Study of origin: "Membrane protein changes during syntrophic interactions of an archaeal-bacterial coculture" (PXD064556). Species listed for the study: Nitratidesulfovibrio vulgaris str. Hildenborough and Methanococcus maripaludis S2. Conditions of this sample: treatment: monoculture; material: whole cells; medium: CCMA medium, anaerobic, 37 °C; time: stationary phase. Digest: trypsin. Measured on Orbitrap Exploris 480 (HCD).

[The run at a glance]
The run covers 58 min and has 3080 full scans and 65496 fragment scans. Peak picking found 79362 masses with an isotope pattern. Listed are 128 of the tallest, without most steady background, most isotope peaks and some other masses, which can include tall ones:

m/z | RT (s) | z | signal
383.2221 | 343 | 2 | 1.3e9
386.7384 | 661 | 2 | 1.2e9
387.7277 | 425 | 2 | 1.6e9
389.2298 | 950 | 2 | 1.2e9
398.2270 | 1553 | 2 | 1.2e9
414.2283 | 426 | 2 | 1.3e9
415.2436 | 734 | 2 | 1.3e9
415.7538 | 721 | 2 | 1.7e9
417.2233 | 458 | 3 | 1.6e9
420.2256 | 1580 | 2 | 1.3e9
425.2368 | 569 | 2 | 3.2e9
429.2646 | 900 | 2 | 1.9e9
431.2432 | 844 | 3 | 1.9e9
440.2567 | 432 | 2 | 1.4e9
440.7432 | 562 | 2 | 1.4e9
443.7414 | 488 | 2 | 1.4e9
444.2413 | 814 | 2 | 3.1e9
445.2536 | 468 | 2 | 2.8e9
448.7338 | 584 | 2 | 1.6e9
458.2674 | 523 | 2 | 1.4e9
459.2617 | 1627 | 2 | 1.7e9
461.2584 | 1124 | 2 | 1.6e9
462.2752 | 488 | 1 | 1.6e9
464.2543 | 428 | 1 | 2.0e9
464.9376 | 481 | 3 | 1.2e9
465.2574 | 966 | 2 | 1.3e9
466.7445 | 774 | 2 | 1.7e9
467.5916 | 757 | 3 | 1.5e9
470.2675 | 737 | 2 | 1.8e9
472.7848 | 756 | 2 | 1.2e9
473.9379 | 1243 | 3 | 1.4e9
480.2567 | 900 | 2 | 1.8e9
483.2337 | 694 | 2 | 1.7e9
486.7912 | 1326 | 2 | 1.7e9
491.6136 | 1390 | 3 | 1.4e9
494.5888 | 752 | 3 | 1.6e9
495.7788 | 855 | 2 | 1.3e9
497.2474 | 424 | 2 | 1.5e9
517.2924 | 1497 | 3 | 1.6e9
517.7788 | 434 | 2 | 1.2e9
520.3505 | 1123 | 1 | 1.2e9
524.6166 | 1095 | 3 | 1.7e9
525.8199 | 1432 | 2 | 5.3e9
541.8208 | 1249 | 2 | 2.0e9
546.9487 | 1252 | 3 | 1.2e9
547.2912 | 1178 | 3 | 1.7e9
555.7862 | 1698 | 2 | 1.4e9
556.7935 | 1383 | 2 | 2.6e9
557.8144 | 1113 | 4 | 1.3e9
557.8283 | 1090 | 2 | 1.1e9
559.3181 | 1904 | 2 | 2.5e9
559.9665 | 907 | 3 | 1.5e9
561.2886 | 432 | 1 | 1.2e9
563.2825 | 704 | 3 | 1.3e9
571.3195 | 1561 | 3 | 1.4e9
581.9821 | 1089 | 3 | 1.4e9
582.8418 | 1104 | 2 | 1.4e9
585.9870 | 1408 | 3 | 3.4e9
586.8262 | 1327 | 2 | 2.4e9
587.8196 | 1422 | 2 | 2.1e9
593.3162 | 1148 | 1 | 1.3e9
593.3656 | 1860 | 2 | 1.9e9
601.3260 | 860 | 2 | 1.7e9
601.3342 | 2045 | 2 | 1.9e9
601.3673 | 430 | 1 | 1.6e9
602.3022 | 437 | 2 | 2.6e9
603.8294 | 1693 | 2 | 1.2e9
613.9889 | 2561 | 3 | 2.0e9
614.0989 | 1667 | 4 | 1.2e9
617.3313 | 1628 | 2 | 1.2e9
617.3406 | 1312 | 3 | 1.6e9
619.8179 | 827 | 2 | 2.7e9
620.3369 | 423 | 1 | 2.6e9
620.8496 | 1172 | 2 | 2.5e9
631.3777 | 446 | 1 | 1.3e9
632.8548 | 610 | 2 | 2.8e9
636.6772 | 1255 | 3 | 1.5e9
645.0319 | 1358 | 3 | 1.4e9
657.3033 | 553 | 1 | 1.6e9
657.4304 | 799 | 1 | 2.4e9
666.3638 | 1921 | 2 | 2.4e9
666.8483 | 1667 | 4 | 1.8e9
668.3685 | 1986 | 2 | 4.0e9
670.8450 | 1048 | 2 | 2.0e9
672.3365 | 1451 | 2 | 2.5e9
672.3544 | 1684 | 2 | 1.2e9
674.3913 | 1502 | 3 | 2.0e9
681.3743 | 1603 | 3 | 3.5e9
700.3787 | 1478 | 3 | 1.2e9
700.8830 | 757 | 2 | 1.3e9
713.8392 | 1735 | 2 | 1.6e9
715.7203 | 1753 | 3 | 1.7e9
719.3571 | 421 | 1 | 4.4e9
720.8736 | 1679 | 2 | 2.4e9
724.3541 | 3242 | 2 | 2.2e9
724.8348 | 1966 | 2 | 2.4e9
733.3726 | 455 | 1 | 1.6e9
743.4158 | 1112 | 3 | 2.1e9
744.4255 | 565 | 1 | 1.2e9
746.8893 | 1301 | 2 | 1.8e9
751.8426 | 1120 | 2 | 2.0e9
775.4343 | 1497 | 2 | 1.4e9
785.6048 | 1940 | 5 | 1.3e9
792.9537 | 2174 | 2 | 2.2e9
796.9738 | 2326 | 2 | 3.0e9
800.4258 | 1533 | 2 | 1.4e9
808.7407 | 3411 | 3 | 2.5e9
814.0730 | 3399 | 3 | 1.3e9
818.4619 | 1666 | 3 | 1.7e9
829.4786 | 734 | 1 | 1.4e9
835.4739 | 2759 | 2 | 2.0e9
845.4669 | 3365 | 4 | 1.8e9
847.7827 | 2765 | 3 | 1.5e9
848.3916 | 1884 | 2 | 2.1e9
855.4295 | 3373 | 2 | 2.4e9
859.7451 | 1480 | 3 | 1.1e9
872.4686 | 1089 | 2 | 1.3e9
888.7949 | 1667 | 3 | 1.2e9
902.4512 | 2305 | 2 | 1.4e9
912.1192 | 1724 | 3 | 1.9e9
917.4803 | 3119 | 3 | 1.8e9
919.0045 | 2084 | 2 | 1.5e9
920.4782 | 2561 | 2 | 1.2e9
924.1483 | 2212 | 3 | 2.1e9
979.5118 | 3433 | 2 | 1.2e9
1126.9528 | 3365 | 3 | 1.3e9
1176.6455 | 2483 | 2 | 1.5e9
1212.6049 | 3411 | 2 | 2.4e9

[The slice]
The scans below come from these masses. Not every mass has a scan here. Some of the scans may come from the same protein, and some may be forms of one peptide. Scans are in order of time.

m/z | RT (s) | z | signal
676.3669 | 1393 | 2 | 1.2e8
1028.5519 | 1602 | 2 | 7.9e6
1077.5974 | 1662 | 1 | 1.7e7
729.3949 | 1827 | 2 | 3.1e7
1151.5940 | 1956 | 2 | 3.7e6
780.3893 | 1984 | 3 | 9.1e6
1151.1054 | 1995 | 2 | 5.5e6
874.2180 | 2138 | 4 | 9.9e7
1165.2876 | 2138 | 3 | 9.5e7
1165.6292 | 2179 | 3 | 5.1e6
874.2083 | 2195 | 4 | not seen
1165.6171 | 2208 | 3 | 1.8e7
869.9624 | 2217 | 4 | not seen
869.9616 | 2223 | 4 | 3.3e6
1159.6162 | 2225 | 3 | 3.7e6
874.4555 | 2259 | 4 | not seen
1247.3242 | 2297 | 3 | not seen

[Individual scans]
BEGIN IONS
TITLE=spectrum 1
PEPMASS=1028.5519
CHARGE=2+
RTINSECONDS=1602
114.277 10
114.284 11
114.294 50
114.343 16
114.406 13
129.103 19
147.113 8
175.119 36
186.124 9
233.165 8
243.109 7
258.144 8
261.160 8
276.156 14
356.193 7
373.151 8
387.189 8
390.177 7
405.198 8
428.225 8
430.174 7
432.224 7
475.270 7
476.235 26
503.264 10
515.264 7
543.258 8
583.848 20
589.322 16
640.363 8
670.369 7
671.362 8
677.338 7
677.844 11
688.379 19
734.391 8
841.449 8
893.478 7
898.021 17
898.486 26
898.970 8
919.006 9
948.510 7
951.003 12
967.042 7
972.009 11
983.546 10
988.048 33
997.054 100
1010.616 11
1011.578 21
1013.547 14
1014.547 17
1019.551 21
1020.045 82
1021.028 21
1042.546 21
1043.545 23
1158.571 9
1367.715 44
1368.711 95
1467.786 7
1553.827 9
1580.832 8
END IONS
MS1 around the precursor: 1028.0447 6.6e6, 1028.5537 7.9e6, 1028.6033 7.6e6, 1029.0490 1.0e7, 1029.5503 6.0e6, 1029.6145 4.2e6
Annotated peaks: y1-18 129.103 | y1 147.113 | a2 233.165 | internal NGA 243.109 | y2-18 258.144 | b2 261.160 | y2 276.156 | y3-18 387.189 | internal FNGA 390.177 | y3 405.198 | b4 432.224 | a5 475.270 | y4 476.235 | b5 503.264 | b6-17 543.258 | y5 589.322 | b7-18 670.369 | b14^2+ 677.338 | b14^2+ iso1 677.844 | b7 688.379 | b10 1013.547 | b10 iso1 1014.547 | y10 1042.546 | y10 iso1 1043.545 | y13 1367.715 | y13 iso1 1368.711
Proposed sequence: IFNGAGKPLDGGPEIIAEEK at M+1
Confidence: near certain
From: A-type ATP synthase subunit B (atpB, Q6LYE6)

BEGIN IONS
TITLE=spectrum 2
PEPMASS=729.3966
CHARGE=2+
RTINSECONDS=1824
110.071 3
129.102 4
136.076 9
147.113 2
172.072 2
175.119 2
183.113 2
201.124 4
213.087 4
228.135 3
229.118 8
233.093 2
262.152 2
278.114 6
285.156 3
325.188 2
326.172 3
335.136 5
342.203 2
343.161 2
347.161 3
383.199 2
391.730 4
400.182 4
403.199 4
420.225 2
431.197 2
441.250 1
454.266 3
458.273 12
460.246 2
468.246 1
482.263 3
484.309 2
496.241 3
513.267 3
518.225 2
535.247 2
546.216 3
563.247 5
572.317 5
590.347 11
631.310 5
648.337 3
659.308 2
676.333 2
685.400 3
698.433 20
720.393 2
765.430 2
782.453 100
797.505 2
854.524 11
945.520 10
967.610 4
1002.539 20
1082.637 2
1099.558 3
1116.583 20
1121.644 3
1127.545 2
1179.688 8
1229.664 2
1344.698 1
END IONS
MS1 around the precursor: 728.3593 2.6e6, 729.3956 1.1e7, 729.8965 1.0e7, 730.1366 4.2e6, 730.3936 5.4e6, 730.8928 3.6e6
Annotated peaks: Y immonium 136.076 | internal NG 172.072 | y1 175.119 | a2 201.124 | internal IN 228.135 | b2 229.118 | y2 262.152 | internal ING 285.156 | internal PLN 325.188 | internal NGY 335.136 | b3 342.203 | internal DIN 343.161 | y7^2+ 391.730 | internal DING 400.182 | y4-17 441.250 | y4 458.273 | b5-17 496.241 | b5 513.267 | y5 572.317 | a6 648.337 | b6-17 659.308 | b6 676.333 | y6 685.400 | precursor-18^2+ 720.393 | y7-17 765.430 | y7 782.453 | y8 945.520 | y9 1002.539 | y10-17 1099.558 | y10 1116.583 | y11 1229.664 | y12 1344.698
Proposed sequence: LDINGYPLNPVSR
Confidence: near certain
From: A-type ATP synthase subunit B (atpB, Q6LYE6)

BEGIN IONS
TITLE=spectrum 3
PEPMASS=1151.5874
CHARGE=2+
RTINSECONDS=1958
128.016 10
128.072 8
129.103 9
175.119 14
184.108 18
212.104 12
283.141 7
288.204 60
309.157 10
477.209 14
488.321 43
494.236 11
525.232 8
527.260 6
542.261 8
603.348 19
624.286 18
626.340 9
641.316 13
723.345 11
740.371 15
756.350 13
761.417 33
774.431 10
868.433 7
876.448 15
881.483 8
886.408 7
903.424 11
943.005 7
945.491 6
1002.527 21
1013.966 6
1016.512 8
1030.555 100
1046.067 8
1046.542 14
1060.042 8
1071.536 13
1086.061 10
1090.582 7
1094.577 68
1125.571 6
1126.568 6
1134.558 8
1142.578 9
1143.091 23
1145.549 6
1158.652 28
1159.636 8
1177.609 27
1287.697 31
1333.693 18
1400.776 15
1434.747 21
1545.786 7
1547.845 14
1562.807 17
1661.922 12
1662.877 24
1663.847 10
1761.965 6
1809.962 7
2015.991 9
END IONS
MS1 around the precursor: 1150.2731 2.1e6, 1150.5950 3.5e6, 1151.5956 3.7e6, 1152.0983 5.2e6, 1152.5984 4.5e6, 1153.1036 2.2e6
Annotated peaks: y1 175.119 | a2 184.108 | b2 212.104 | internal PNA 283.141 | b3 309.157 | b5-17 477.209 | y4 488.321 | b5 494.236 | internal PPNAF 527.260 | y5 603.348 | b7-17 723.345 | b7 740.371 | y7 761.417 | b8 868.433 | y8 876.448 | y21-17^2+ 1086.061 | y10 1090.582 | y21^2+ 1094.577 | b11 1125.571 | b11 iso1 1126.568 | precursor-18^2+ 1142.578 | y11 1177.609 | y13 1333.693 | y14 1434.747 | y15-17 1545.786 | y15 1562.807
Proposed sequence: NPPNAFVQTGVSTIDGTN(deam)TLVR
Confidence: near certain
From: A-type ATP synthase subunit B (atpB, Q6LYE6)

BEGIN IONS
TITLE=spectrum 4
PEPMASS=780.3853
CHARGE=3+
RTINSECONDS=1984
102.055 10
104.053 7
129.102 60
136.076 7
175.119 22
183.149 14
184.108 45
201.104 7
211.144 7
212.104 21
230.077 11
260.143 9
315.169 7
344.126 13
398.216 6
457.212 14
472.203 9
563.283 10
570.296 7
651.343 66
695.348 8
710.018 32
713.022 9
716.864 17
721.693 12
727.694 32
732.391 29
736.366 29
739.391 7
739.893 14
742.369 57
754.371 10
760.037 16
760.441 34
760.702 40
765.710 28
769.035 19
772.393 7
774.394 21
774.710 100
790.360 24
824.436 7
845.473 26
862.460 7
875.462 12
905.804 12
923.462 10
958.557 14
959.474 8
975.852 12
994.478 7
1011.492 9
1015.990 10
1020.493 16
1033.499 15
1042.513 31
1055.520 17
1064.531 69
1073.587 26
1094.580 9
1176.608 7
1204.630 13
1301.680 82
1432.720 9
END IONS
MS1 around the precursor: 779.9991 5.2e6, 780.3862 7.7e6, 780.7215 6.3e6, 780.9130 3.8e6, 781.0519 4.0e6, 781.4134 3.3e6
Annotated peaks: y1 175.119 | a2 184.108 | b2 212.104 | y8^2+ 457.212 | y20^3+ 710.018 | y14^2+ 736.366 | y21^3+ 742.369 | y7 760.441 | precursor-18^3+ 774.394 | precursor-17^3+ 774.710 | y17^2+ 923.462 | y19^2+ 1015.990 | y20-18^2+ 1055.520 | y20^2+ 1064.531
Proposed sequence: NPPNAFVQTGVSTIDGTNTLVR + a calcium ion in place of two protons (+37.947 Da) (site open)
Confidence: long shot
From: A-type ATP synthase subunit B (atpB, Q6LYE6), if the peptide is right

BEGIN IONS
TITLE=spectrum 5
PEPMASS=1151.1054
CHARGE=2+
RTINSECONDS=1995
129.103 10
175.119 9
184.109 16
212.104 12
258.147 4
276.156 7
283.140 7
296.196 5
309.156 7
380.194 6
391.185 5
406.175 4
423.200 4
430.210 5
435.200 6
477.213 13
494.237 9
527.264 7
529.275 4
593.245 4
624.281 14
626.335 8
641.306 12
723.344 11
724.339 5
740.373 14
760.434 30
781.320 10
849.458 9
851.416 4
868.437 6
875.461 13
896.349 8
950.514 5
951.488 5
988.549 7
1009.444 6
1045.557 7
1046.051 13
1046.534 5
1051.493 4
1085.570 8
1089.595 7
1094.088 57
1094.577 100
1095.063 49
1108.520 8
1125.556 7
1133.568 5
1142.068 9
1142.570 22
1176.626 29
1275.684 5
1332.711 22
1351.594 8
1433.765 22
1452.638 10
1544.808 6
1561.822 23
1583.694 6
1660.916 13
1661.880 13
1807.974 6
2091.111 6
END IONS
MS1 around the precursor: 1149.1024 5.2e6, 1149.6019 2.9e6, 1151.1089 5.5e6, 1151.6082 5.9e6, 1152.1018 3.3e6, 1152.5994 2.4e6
Relative to scan 3, the neutral mass is about 0.96 Da lighter. Shared peaks include that scan's b2, b3, b5, b7, b8 and y1. Moved by the same mass: that scan's y10 to 1089.595, y11 to 1176.626, y13 to 1332.711, y14 to 1433.765, y15 to 1561.822.
Annotated peaks: y1 175.119 | a2 184.109 | b2 212.104 | internal TGV 258.147 | internal PNA 283.140 | b3 309.156 | internal PPNA 380.194 | b4-17 406.175 | b4 423.200 | internal PNAF 430.210 | b5-17 477.213 | b5 494.237 | internal PPNAF 527.264 | internal PNAFV 529.275 | b6-17 624.281 | internal PPNAFV 626.335 | b6 641.306 | b7-17 723.344 | b7 740.373 | y7 760.434 | b8 868.437 | y8 875.461 | y9 988.549 | y20^2+ 1045.557 | y20^2+ iso1 1046.051 | y21-17^2+ 1085.570 | y10 1089.595 | y11 1176.626 | y12 1275.684 | y13 1332.711 | y14 1433.765 | y15-17 1544.808 | y15 1561.822 | y17 1807.974
Proposed sequence: NPPNAFVQTGVSTIDGTNTLVR
Confidence: near certain
From: A-type ATP synthase subunit B (atpB, Q6LYE6)

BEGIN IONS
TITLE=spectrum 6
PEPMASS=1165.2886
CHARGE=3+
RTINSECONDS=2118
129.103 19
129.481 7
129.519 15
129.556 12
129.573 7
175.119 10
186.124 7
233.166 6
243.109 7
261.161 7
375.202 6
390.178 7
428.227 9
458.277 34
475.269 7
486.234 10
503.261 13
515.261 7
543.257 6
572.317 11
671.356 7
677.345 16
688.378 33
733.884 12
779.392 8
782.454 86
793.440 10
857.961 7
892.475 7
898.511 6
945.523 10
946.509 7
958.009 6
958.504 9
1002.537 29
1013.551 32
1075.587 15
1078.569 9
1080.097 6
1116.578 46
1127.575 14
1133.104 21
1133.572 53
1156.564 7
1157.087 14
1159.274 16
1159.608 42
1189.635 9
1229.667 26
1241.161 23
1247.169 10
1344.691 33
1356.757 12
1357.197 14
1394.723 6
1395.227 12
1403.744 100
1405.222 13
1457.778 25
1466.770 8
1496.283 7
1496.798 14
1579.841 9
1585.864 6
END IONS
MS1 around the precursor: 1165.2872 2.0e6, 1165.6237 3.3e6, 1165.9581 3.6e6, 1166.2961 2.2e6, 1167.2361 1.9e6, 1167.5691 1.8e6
Relative to scan 2, this peptide measures about 2036.07 Da heavier. Recurring here: that scan's y4, y5, y7, y8, y9, y10, y11 and y12.
Annotated peaks: y1 175.119 | internal GK 186.124 | a2 233.166 | internal NGA 243.109 | b2 261.161 | b3 375.202 | internal FNGA 390.178 | y4 458.277 | a5 475.269 | b5-17 486.234 | b5 503.261 | b6-17 543.257 | y5 572.317 | b7-17 671.356 | b14^2+ 677.345 | b7 688.378 | b15^2+ 733.884 | y7 782.454 | y14^2+ 793.440 | y15^2+ 857.961 | b9 898.511 | y8 945.523 | y17^2+ 958.009 | y17^2+ iso1 958.504 | y9 1002.537 | b10 1013.551 | b21^2+ 1075.587 | y31^3+ 1078.569 | y10 1116.578 | b12 1127.575 | b22^2+ 1133.104 | precursor-18^3+ 1159.274 | precursor-17^3+ 1159.608 | b23^2+ 1189.635 | y11 1229.667 | y23^2+ 1241.161 | y12 1344.691 | y26-18^2+ 1394.723 | y26-17^2+ 1395.227 | y26^2+ 1403.744 | b27^2+ 1405.222 | y13 1457.778 | b15 1466.770 | y28^2+ 1496.283 | b16 1579.841 | y14 1585.864
Proposed sequence: IFNGAGKPLDGGPEIIAEEKLDINGYPLNPVSR
Confidence: near certain
From: A-type ATP synthase subunit B (atpB, Q6LYE6)

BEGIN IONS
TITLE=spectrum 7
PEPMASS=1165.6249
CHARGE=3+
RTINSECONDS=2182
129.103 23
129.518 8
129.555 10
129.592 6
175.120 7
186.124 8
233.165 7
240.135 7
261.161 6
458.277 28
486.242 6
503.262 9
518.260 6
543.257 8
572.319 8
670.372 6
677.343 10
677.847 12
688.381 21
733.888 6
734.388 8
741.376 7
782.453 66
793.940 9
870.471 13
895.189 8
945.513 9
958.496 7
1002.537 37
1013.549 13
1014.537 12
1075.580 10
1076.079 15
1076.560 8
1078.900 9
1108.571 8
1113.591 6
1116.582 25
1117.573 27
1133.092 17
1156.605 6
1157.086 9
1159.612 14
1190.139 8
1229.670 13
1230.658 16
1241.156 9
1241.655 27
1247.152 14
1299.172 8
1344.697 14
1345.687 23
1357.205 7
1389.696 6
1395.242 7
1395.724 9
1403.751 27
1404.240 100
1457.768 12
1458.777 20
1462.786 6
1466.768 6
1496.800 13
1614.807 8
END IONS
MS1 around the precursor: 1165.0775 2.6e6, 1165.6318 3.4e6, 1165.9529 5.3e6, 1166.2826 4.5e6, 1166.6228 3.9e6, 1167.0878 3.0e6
Against scan 6, the neutral mass is about 1.01 Da heavier. Recurring here: scan 6's b21^2+, b22^2+, y1, y4, y5, y7, y8 and y9. Shifted by that mass, divided by the ion's charge: that scan's y10 to 1117.573, y11 to 1230.658, y12 to 1345.687, y13 to 1458.777, y14^2+ to 793.940.
Annotated peaks: y1 175.120 | internal GK 186.124 | a2 233.165 | b2 261.161 | y4 458.277 | b5-17 486.242 | b5 503.262 | b6-17 543.257 | y5 572.319 | b7-18 670.372 | b14^2+ 677.343 | b14^2+ iso1 677.847 | b7 688.381 | b15^2+ 733.888 | b15^2+ iso1 734.388 | y7 782.453 | y14^2+ 793.940 | y8 945.513 | y17^2+ 958.496 | y9 1002.537 | b10 1013.549 | b21^2+ 1075.580 | b21^2+ iso1 1076.079 | y31^3+ 1078.900 | y10 1117.573 | b22^2+ 1133.092 | precursor-18^3+ 1159.612 | y11 1230.658 | y23^2+ 1241.655 | b24^2+ 1247.152 | y24^2+ 1299.172 | y12 1345.687 | b26^2+ 1357.205 | y26-18^2+ 1395.242 | y26-17^2+ 1395.724 | y26^2+ 1404.240 | y13 1458.777 | b15 1466.768 | y28^2+ 1496.800
Proposed sequence: IFNGAGKPLDGGPEIIAEEKLDIN(deam)GYPLNPVSR
Confidence: very likely
From: A-type ATP synthase subunit B (atpB, Q6LYE6)

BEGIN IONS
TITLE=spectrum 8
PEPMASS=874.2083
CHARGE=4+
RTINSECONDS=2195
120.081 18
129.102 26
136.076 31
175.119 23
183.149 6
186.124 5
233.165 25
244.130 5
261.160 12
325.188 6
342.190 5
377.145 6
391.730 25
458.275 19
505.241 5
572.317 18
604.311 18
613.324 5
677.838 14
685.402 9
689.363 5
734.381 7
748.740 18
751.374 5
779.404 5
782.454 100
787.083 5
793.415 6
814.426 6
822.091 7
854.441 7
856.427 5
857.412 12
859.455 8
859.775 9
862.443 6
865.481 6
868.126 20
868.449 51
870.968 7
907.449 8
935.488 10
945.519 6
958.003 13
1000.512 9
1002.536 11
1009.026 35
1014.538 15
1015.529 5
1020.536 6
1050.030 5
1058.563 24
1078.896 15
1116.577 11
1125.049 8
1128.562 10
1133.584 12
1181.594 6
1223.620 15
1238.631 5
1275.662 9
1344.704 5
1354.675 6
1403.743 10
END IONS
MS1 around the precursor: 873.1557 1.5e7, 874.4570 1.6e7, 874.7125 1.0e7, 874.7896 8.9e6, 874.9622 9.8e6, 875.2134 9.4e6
Same neutral mass as scan 6, at another charge. Shared peaks include scan 6's y5, y7, y8, y9, y10, y12, y17^2+ and y26^2+.
Annotated peaks: F immonium 120.081 | Y immonium 136.076 | y1 175.119 | internal GK 186.124 | a2 233.165 | b2 261.160 | internal PLN 325.188 | y7^2+ 391.730 | y4 458.275 | y5 572.317 | b13-17^2+ 604.311 | y6 685.402 | y7 782.454 | b23^3+ 793.415 | y8 945.519 | y17^2+ 958.003 | y9 1002.536 | y18^2+ 1014.538 | y10 1116.577 | y12 1344.704 | y26^2+ 1403.743
Proposed sequence: IFNGAGKPLDGGPEIIAEEKLDINGYPLNPVSR
Confidence: very likely
From: A-type ATP synthase subunit B (atpB, Q6LYE6)

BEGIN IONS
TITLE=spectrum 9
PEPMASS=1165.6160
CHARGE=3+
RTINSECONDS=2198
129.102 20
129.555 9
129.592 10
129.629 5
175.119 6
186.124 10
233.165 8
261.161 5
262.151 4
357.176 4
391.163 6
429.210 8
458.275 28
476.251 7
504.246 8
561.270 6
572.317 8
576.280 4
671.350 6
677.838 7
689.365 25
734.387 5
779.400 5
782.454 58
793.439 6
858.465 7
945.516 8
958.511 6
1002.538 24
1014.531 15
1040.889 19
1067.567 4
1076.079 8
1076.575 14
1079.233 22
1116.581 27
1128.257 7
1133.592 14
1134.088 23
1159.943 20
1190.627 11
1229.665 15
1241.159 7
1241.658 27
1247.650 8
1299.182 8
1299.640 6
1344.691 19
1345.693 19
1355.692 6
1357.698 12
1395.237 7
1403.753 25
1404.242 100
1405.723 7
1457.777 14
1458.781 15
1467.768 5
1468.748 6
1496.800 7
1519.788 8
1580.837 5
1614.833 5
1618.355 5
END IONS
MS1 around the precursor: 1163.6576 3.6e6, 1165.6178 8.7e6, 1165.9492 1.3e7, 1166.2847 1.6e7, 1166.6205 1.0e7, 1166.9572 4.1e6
The same precursor as scan 7 and at about the same time. A modification may sit on another residue here, which would move the fragments between the two sites. The peaks in common include scan 7's b2, y1, y4, y5, y7, y8 and y9.
Annotated peaks: y1 175.119 | internal GK 186.124 | a2 233.165 | b2 261.161 | y2 262.151 | internal FN(deam)GA 391.163 | y4 458.275 | a5 476.251 | b5 504.246 | b6 561.270 | y5 572.317 | b7-18 671.350 | b14^2+ 677.838 | b7 689.365 | b15^2+ 734.387 | y7 782.454 | y14^2+ 793.439 | y8 945.516 | y9 1002.538 | b10 1014.531 | b21-17^2+ 1067.567 | b21^2+ 1076.079 | b21^2+ iso1 1076.575 | y10 1116.581 | b22^2+ 1133.592 | b22^2+ iso1 1134.088 | precursor-17^3+ 1159.943 | y11 1229.665 | y23^2+ 1241.159 | y12 1344.691 | y12 iso1 1345.693 | y26-17^2+ 1395.237 | y26^2+ 1403.753 | b27^2+ 1405.723 | y13 1457.777 | y27-18^2+ 1458.781 | b15 1467.768 | b16 1580.837
Proposed sequence: IFN(deam)GAGKPLDGGPEIIAEEKLDINGYPLNPVSR
Confidence: very likely
From: A-type ATP synthase subunit B (atpB, Q6LYE6)

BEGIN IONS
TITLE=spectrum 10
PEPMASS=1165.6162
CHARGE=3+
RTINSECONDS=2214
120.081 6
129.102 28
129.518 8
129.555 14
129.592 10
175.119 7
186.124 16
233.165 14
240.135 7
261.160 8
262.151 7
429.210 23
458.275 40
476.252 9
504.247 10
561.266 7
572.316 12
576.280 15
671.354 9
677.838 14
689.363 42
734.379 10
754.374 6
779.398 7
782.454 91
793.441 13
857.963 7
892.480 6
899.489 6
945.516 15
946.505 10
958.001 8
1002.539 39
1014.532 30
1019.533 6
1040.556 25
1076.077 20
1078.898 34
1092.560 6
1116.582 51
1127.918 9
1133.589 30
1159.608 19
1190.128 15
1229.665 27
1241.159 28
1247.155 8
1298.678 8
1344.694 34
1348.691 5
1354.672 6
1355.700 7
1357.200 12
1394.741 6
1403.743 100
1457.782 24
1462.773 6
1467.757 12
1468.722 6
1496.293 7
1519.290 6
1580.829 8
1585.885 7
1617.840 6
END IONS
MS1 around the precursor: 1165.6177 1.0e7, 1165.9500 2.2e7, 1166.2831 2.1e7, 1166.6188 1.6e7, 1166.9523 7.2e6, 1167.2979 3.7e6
The same precursor as scan 9 and at about the same time. Shared peaks include that scan's y9, y10, y11, y12, y13, y14^2+, y23^2+ and y26^2+.
Annotated peaks: F immonium 120.081 | y1 175.119 | internal GK 186.124 | a2 233.165 | b2 261.160 | y2 262.151 | y4 458.275 | a5 476.252 | b5 504.247 | b6 561.266 | y5 572.316 | b7-18 671.354 | b14^2+ 677.838 | b7 689.363 | b15^2+ 734.379 | y7 782.454 | y14^2+ 793.441 | y15^2+ 857.963 | y8 945.516 | y17^2+ 958.001 | y9 1002.539 | b10 1014.532 | b20^2+ 1019.533 | y30^3+ 1040.556 | b21^2+ 1076.077 | y31^3+ 1078.898 | y10 1116.582 | y32^3+ 1127.918 | b22^2+ 1133.589 | precursor-18^3+ 1159.608 | b23^2+ 1190.128 | y11 1229.665 | y23^2+ 1241.159 | b24^2+ 1247.155 | y24^2+ 1298.678 | y12 1344.694 | b26-17^2+ 1348.691 | b14 1354.672 | b26^2+ 1357.200 | y26-18^2+ 1394.741 | y26^2+ 1403.743 | y13 1457.782 | b15 1467.757 | y28^2+ 1496.293 | b29^2+ 1519.290 | b16 1580.829 | y14 1585.885 | y31^2+ 1617.840
Proposed sequence: IFN(deam)GAGKPLDGGPEIIAEEKLDINGYPLNPVSR
Confidence: very likely
From: A-type ATP synthase subunit B (atpB, Q6LYE6)

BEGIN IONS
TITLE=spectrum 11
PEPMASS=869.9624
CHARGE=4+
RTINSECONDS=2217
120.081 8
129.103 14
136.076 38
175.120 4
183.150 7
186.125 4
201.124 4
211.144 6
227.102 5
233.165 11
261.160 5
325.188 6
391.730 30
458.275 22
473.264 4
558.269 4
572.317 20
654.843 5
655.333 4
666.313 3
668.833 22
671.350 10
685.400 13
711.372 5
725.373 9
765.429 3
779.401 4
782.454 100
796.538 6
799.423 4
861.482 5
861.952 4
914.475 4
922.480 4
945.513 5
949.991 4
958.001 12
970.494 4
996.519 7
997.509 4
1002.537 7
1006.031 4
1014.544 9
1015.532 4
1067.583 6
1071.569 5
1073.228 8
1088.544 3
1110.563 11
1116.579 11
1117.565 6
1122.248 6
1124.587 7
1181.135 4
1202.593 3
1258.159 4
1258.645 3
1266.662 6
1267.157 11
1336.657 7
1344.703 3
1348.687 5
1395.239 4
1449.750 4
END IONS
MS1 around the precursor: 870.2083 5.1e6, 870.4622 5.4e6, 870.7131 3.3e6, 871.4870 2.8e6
Relative to scan 8, the neutral mass is about 16.98 Da lighter. Shared peaks include scan 8's y7, y7^2+, y8, y9, y10, y12, y17^2+ and y18^2+.
Annotated peaks: F immonium 120.081 | Y immonium 136.076 | y1 175.120 | internal PL-28 183.150 | internal GK 186.125 | internal PL 211.144 | internal PE 227.102 | a2 233.165 | b2 261.160 | internal PLN 325.188 | y7^2+ 391.730 | y4 458.275 | y8^2+ 473.264 | y5 572.317 | b14^2+ 668.833 | b7 671.350 | y6 685.400 | b15^2+ 725.373 | y7-17 765.429 | y7 782.454 | y16^2+ 922.480 | y8 945.513 | y17^2+ 958.001 | b10 996.519 | y9 1002.537 | y18-17^2+ 1006.031 | y18^2+ 1014.544 | b12 1110.563 | y10 1116.579 | b22^2+ 1124.587 | b23^2+ 1181.135 | b25-17^2+ 1258.159 | b25^2+ 1266.662 | b25^2+ iso1 1267.157 | b14 1336.657 | y12 1344.703 | y26-17^2+ 1395.239 | b15 1449.750
Proposed sequence: IFN(-nh3)GAGKPLDGGPEIIAEEKLDINGYPLNPVSR
Confidence: likely
From: A-type ATP synthase subunit B (atpB, Q6LYE6), if the peptide is right

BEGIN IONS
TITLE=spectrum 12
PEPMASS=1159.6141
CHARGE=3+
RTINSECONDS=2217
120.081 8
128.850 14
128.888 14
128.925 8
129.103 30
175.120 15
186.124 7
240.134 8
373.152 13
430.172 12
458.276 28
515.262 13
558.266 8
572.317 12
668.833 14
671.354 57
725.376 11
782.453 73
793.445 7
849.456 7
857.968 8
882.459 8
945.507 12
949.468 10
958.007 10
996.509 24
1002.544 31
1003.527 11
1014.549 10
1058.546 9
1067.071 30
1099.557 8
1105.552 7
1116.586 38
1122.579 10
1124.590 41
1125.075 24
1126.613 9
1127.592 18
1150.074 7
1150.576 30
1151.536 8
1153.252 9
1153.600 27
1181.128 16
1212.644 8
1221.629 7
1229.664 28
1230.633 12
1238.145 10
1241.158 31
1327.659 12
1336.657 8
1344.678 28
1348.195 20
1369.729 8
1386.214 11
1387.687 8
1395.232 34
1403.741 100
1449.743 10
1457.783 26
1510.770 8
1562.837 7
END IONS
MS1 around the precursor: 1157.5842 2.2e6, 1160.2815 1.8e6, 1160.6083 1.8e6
Compared with scan 8, the neutral mass is about 16.98 Da lighter. The peaks in common include scan 8's y7, y8, y9, y10, y12, y17^2+, y18^2+ and y26^2+.
Annotated peaks: F immonium 120.081 | y1 175.120 | internal GK 186.124 | internal FN(-nh3)GA 373.152 | y4 458.276 | y5 572.317 | b14^2+ 668.833 | b7 671.354 | b15^2+ 725.376 | y7 782.453 | y14^2+ 793.445 | y15-17^2+ 849.456 | y15^2+ 857.968 | y8 945.507 | y17^2+ 958.007 | b10 996.509 | y9 1002.544 | y18^2+ 1014.549 | b21-17^2+ 1058.546 | b21^2+ 1067.071 | y10-17 1099.557 | y10 1116.586 | b22^2+ 1124.590 | y20-18^2+ 1126.613 | precursor-18^3+ 1153.600 | b23^2+ 1181.128 | y22^2+ 1212.644 | y11 1229.664 | b24^2+ 1238.145 | y23^2+ 1241.158 | y12-17 1327.659 | b14 1336.657 | y12 1344.678 | b26^2+ 1348.195 | y26-17^2+ 1395.232 | y26^2+ 1403.741 | b15 1449.743 | y13 1457.783 | b16 1562.837
Proposed sequence: IFN(-nh3)GAGKPLDGGPEIIAEEKLDINGYPLNPVSR
Confidence: likely
From: A-type ATP synthase subunit B (atpB, Q6LYE6), if the peptide is right

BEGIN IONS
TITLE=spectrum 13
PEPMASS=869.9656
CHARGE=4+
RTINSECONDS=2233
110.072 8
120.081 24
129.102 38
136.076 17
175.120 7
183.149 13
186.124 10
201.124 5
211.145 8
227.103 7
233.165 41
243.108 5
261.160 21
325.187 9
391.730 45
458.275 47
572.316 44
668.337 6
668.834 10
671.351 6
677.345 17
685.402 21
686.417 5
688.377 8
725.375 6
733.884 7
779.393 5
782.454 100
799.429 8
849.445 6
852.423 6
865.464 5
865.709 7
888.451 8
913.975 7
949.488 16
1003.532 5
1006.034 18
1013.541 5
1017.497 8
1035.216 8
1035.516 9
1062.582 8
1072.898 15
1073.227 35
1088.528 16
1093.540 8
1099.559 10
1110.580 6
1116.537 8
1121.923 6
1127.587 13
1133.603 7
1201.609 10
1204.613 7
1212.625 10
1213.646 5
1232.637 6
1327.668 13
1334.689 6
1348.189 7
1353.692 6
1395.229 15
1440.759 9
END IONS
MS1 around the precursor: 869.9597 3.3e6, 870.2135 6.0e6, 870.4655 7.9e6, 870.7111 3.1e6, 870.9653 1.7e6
Relative to scan 8, the neutral mass is about 16.97 Da lighter. Shared peaks include that scan's b2, y1, y4, y5, y6, y7 and y7^2+. Shifted by that mass, divided by the ion's charge: scan 8's y18^2+ to 1006.034, y26^2+ to 1395.229.
Annotated peaks: F immonium 120.081 | Y immonium 136.076 | y1 175.120 | internal PL-28 183.149 | internal GK 186.124 | internal PL 211.145 | internal PE 227.103 | a2 233.165 | internal NGA 243.108 | b2 261.160 | internal PLN 325.187 | y7^2+ 391.730 | y4 458.275 | y5 572.316 | b14-18^2+ 668.337 | b14-17^2+ 668.834 | b7-17 671.351 | b14^2+ 677.345 | y6 685.402 | b7 688.377 | b15-17^2+ 725.375 | b15^2+ 733.884 | y7 782.454 | y15^2+ 849.445 | precursor-18^4+ 865.464 | precursor-17^4+ 865.709 | y16^2+ 913.975 | y17^2+ 949.488 | y18^2+ 1006.034 | b10 1013.541 | y19^2+ 1062.582 | y31^3+ 1072.898 | y31^3+ iso1 1073.227 | y10 1099.559 | b12-17 1110.580 | y32^3+ 1121.923 | b12 1127.587 | y11 1212.625 | y23^2+ 1232.637 | y12 1327.668 | b26^2+ 1348.189 | b14 1353.692 | y26^2+ 1395.229 | y13 1440.759
Proposed sequence: IFNGAGKPLDGGPEIIAEEKLDIN(-nh3)GYPLNPVSR
Confidence: likely
From: A-type ATP synthase subunit B (atpB, Q6LYE6), if the peptide is right

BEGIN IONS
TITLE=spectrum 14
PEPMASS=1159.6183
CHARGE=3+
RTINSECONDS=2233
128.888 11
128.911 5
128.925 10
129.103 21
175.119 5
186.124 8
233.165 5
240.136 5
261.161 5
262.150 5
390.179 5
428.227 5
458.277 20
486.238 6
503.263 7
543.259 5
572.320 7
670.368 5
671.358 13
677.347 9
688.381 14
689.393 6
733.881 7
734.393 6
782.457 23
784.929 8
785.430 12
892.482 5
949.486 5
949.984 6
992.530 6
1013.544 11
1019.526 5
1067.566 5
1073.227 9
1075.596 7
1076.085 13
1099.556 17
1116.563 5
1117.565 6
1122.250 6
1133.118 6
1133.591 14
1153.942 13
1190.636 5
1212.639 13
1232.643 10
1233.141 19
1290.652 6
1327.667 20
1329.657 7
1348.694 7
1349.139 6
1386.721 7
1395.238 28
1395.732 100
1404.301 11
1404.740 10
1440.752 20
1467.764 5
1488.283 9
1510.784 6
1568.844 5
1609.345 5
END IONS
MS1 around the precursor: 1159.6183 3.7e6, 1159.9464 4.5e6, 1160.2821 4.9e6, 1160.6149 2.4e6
Against scan 8, this peptide measures about 16.97 Da lighter. Shared peaks include scan 8's b2, y1, y4, y5 and y7. Shifted by that mass, divided by the ion's charge: that scan's y26^2+ to 1395.238.
Annotated peaks: y1 175.119 | internal GK 186.124 | a2 233.165 | b2 261.161 | y2 262.150 | internal FNGA 390.179 | y4 458.277 | b5-17 486.238 | b5 503.263 | b6-17 543.259 | y5 572.320 | b7-18 670.368 | b7-17 671.358 | b14^2+ 677.347 | b7 688.381 | b15^2+ 733.881 | y7 782.457 | y14^2+ 784.929 | b8 785.430 | y17^2+ 949.486 | y17^2+ iso1 949.984 | b10 1013.544 | y10 1099.556 | precursor-17^3+ 1153.942 | y11 1212.639 | y23^2+ 1232.643 | y23^2+ iso1 1233.141 | y12 1327.667 | y26-17^2+ 1386.721 | y26^2+ 1395.238 | y13 1440.752 | y14 1568.844
Proposed sequence: IFNGAGKPLDGGPEIIAEEKLDIN(-nh3)GYPLNPVSR
Confidence: likely
From: A-type ATP synthase subunit B (atpB, Q6LYE6), if the peptide is right

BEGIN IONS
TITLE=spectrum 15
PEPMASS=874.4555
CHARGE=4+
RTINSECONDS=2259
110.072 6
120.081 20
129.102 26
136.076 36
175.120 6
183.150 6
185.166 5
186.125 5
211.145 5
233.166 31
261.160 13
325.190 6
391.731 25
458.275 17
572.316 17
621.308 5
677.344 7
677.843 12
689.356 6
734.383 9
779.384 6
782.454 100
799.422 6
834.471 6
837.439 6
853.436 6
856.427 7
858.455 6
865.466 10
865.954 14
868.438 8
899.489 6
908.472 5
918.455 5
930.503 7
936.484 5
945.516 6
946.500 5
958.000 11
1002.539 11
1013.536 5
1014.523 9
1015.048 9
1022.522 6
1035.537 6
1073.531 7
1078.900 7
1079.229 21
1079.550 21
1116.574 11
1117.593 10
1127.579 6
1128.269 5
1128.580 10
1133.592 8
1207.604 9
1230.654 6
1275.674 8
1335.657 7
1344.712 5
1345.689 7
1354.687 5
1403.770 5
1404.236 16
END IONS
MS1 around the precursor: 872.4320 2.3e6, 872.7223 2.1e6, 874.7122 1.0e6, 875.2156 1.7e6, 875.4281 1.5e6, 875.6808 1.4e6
Same neutral mass as scan 9, in a different charge state. Recurring here: that scan's y1, y4, y5, y7, y8, y9, y10 and y12.
Annotated peaks: F immonium 120.081 | Y immonium 136.076 | y1 175.120 | internal PL-28 183.150 | internal GK 186.125 | internal PL 211.145 | a2 233.166 | b2 261.160 | internal PLN 325.190 | y7^2+ 391.731 | y4 458.275 | y5 572.316 | b14^2+ 677.843 | b7 689.356 | b15^2+ 734.383 | y7 782.454 | b9 899.489 | y8 945.516 | y17^2+ 958.000 | y9 1002.539 | b10 1014.523 | y31^3+ 1078.900 | y31^3+ iso1 1079.229 | y10 1116.574 | b12 1128.580 | b22^2+ 1133.592 | b13-18 1207.604 | b25^2+ 1275.674 | y12 1344.712 | b14 1354.687
Proposed sequence: IFN(deam)GAGKPLDGGPEIIAEEKLDINGYPLNPVSR
Confidence: toss-up
Other possibilities: IFNGAGKPLDGGPEIIAEEKLDIN(deam)GYPLNPVSR (long shot)
From: A-type ATP synthase subunit B (atpB, Q6LYE6), if the peptide is right

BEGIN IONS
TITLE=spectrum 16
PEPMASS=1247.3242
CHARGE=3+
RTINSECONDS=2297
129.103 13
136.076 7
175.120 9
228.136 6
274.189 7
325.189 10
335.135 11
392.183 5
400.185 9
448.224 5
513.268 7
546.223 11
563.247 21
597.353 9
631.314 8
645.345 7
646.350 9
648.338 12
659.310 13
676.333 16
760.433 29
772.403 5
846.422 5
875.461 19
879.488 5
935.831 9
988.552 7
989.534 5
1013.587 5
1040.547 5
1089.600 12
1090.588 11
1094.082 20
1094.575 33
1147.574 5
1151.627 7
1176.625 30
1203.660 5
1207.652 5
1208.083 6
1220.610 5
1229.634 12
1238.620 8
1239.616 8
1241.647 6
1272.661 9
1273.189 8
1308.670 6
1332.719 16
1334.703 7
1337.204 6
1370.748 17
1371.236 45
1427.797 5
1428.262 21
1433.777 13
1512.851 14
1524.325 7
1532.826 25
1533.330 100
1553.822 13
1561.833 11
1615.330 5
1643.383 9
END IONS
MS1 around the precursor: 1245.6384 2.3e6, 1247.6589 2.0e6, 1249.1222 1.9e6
Compared with scan 5, the neutral mass is about 1438.75 Da heavier. Recurring here: scan 5's y7, y8, y9, y10, y11, y13, y14 and y15.
Annotated peaks: Y immonium 136.076 | y1 175.120 | y2 274.189 | internal PLN 325.189 | internal NGY 335.135 | internal DING 400.185 | internal INGY 448.224 | b5 513.268 | a6 648.338 | b6-17 659.310 | b6 676.333 | y7 760.433 | y15-18^2+ 772.403 | y8 875.461 | y9 988.552 | b19^2+ 1040.547 | y10 1089.600 | y21^2+ 1094.082 | y21^2+ iso1 1094.575 | y11 1176.625 | precursor-17^3+ 1241.647 | y24^2+ 1272.661 | y13 1332.719 | y26^2+ 1370.748 | y14 1433.777 | y29-17^2+ 1524.325 | y29^2+ 1532.826 | b14 1553.822 | y15 1561.833
Proposed sequence: LDINGYPLNPVSRNPPNAFVQTGVSTIDGTNTLVR
Confidence: very likely
From: A-type ATP synthase subunit B (atpB, Q6LYE6)

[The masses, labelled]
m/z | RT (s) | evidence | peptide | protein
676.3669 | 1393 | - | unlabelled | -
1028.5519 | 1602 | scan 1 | IFNGAGKPLDGGPEIIAEEK at M+1 | atpB
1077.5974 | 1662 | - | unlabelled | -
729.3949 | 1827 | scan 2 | LDINGYPLNPVSR | atpB
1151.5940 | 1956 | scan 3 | NPPNAFVQTGVSTIDGTN(deam)TLVR | atpB
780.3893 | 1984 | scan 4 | NPPNAFVQTGVSTIDGTNTLVR with a calcium ion in place of two protons (+37.947 Da); the site is not settled (only a guess) | atpB, if the peptide is right
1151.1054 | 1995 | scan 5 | NPPNAFVQTGVSTIDGTNTLVR | atpB
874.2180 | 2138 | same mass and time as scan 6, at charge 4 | IFNGAGKPLDGGPEIIAEEKLDINGYPLNPVSR | atpB
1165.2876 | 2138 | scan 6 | IFNGAGKPLDGGPEIIAEEKLDINGYPLNPVSR | atpB
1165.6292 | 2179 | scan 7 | IFNGAGKPLDGGPEIIAEEKLDIN(deam)GYPLNPVSR | atpB
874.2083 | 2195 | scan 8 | IFNGAGKPLDGGPEIIAEEKLDINGYPLNPVSR | atpB
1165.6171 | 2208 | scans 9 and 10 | IFN(deam)GAGKPLDGGPEIIAEEKLDINGYPLNPVSR | atpB
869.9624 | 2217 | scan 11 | IFN(-nh3)GAGKPLDGGPEIIAEEKLDINGYPLNPVSR (uncertain) | atpB, if the peptide is right
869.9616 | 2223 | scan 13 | IFNGAGKPLDGGPEIIAEEKLDIN(-nh3)GYPLNPVSR (uncertain) | atpB, if the peptide is right
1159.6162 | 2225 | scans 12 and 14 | IFNGAGKPLDGGPEIIAEEKLDIN(-nh3)GYPLNPVSR (uncertain) | atpB, if the peptide is right
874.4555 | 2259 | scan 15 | IFN(deam)GAGKPLDGGPEIIAEEKLDINGYPLNPVSR (uncertain) | atpB, if the peptide is right
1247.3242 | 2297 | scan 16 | LDINGYPLNPVSRNPPNAFVQTGVSTIDGTNTLVR | atpB

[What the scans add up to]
- Scans 1, 2, 3, 5, 6, 7, 8, 9, 10 and 16: 5 peptides of A-type ATP synthase subunit B (atpB, Q6LYE6). These scans cover residues 94-148 of its 462 residues. Scans 4, 11, 12, 13, 14 and 15 may belong here too.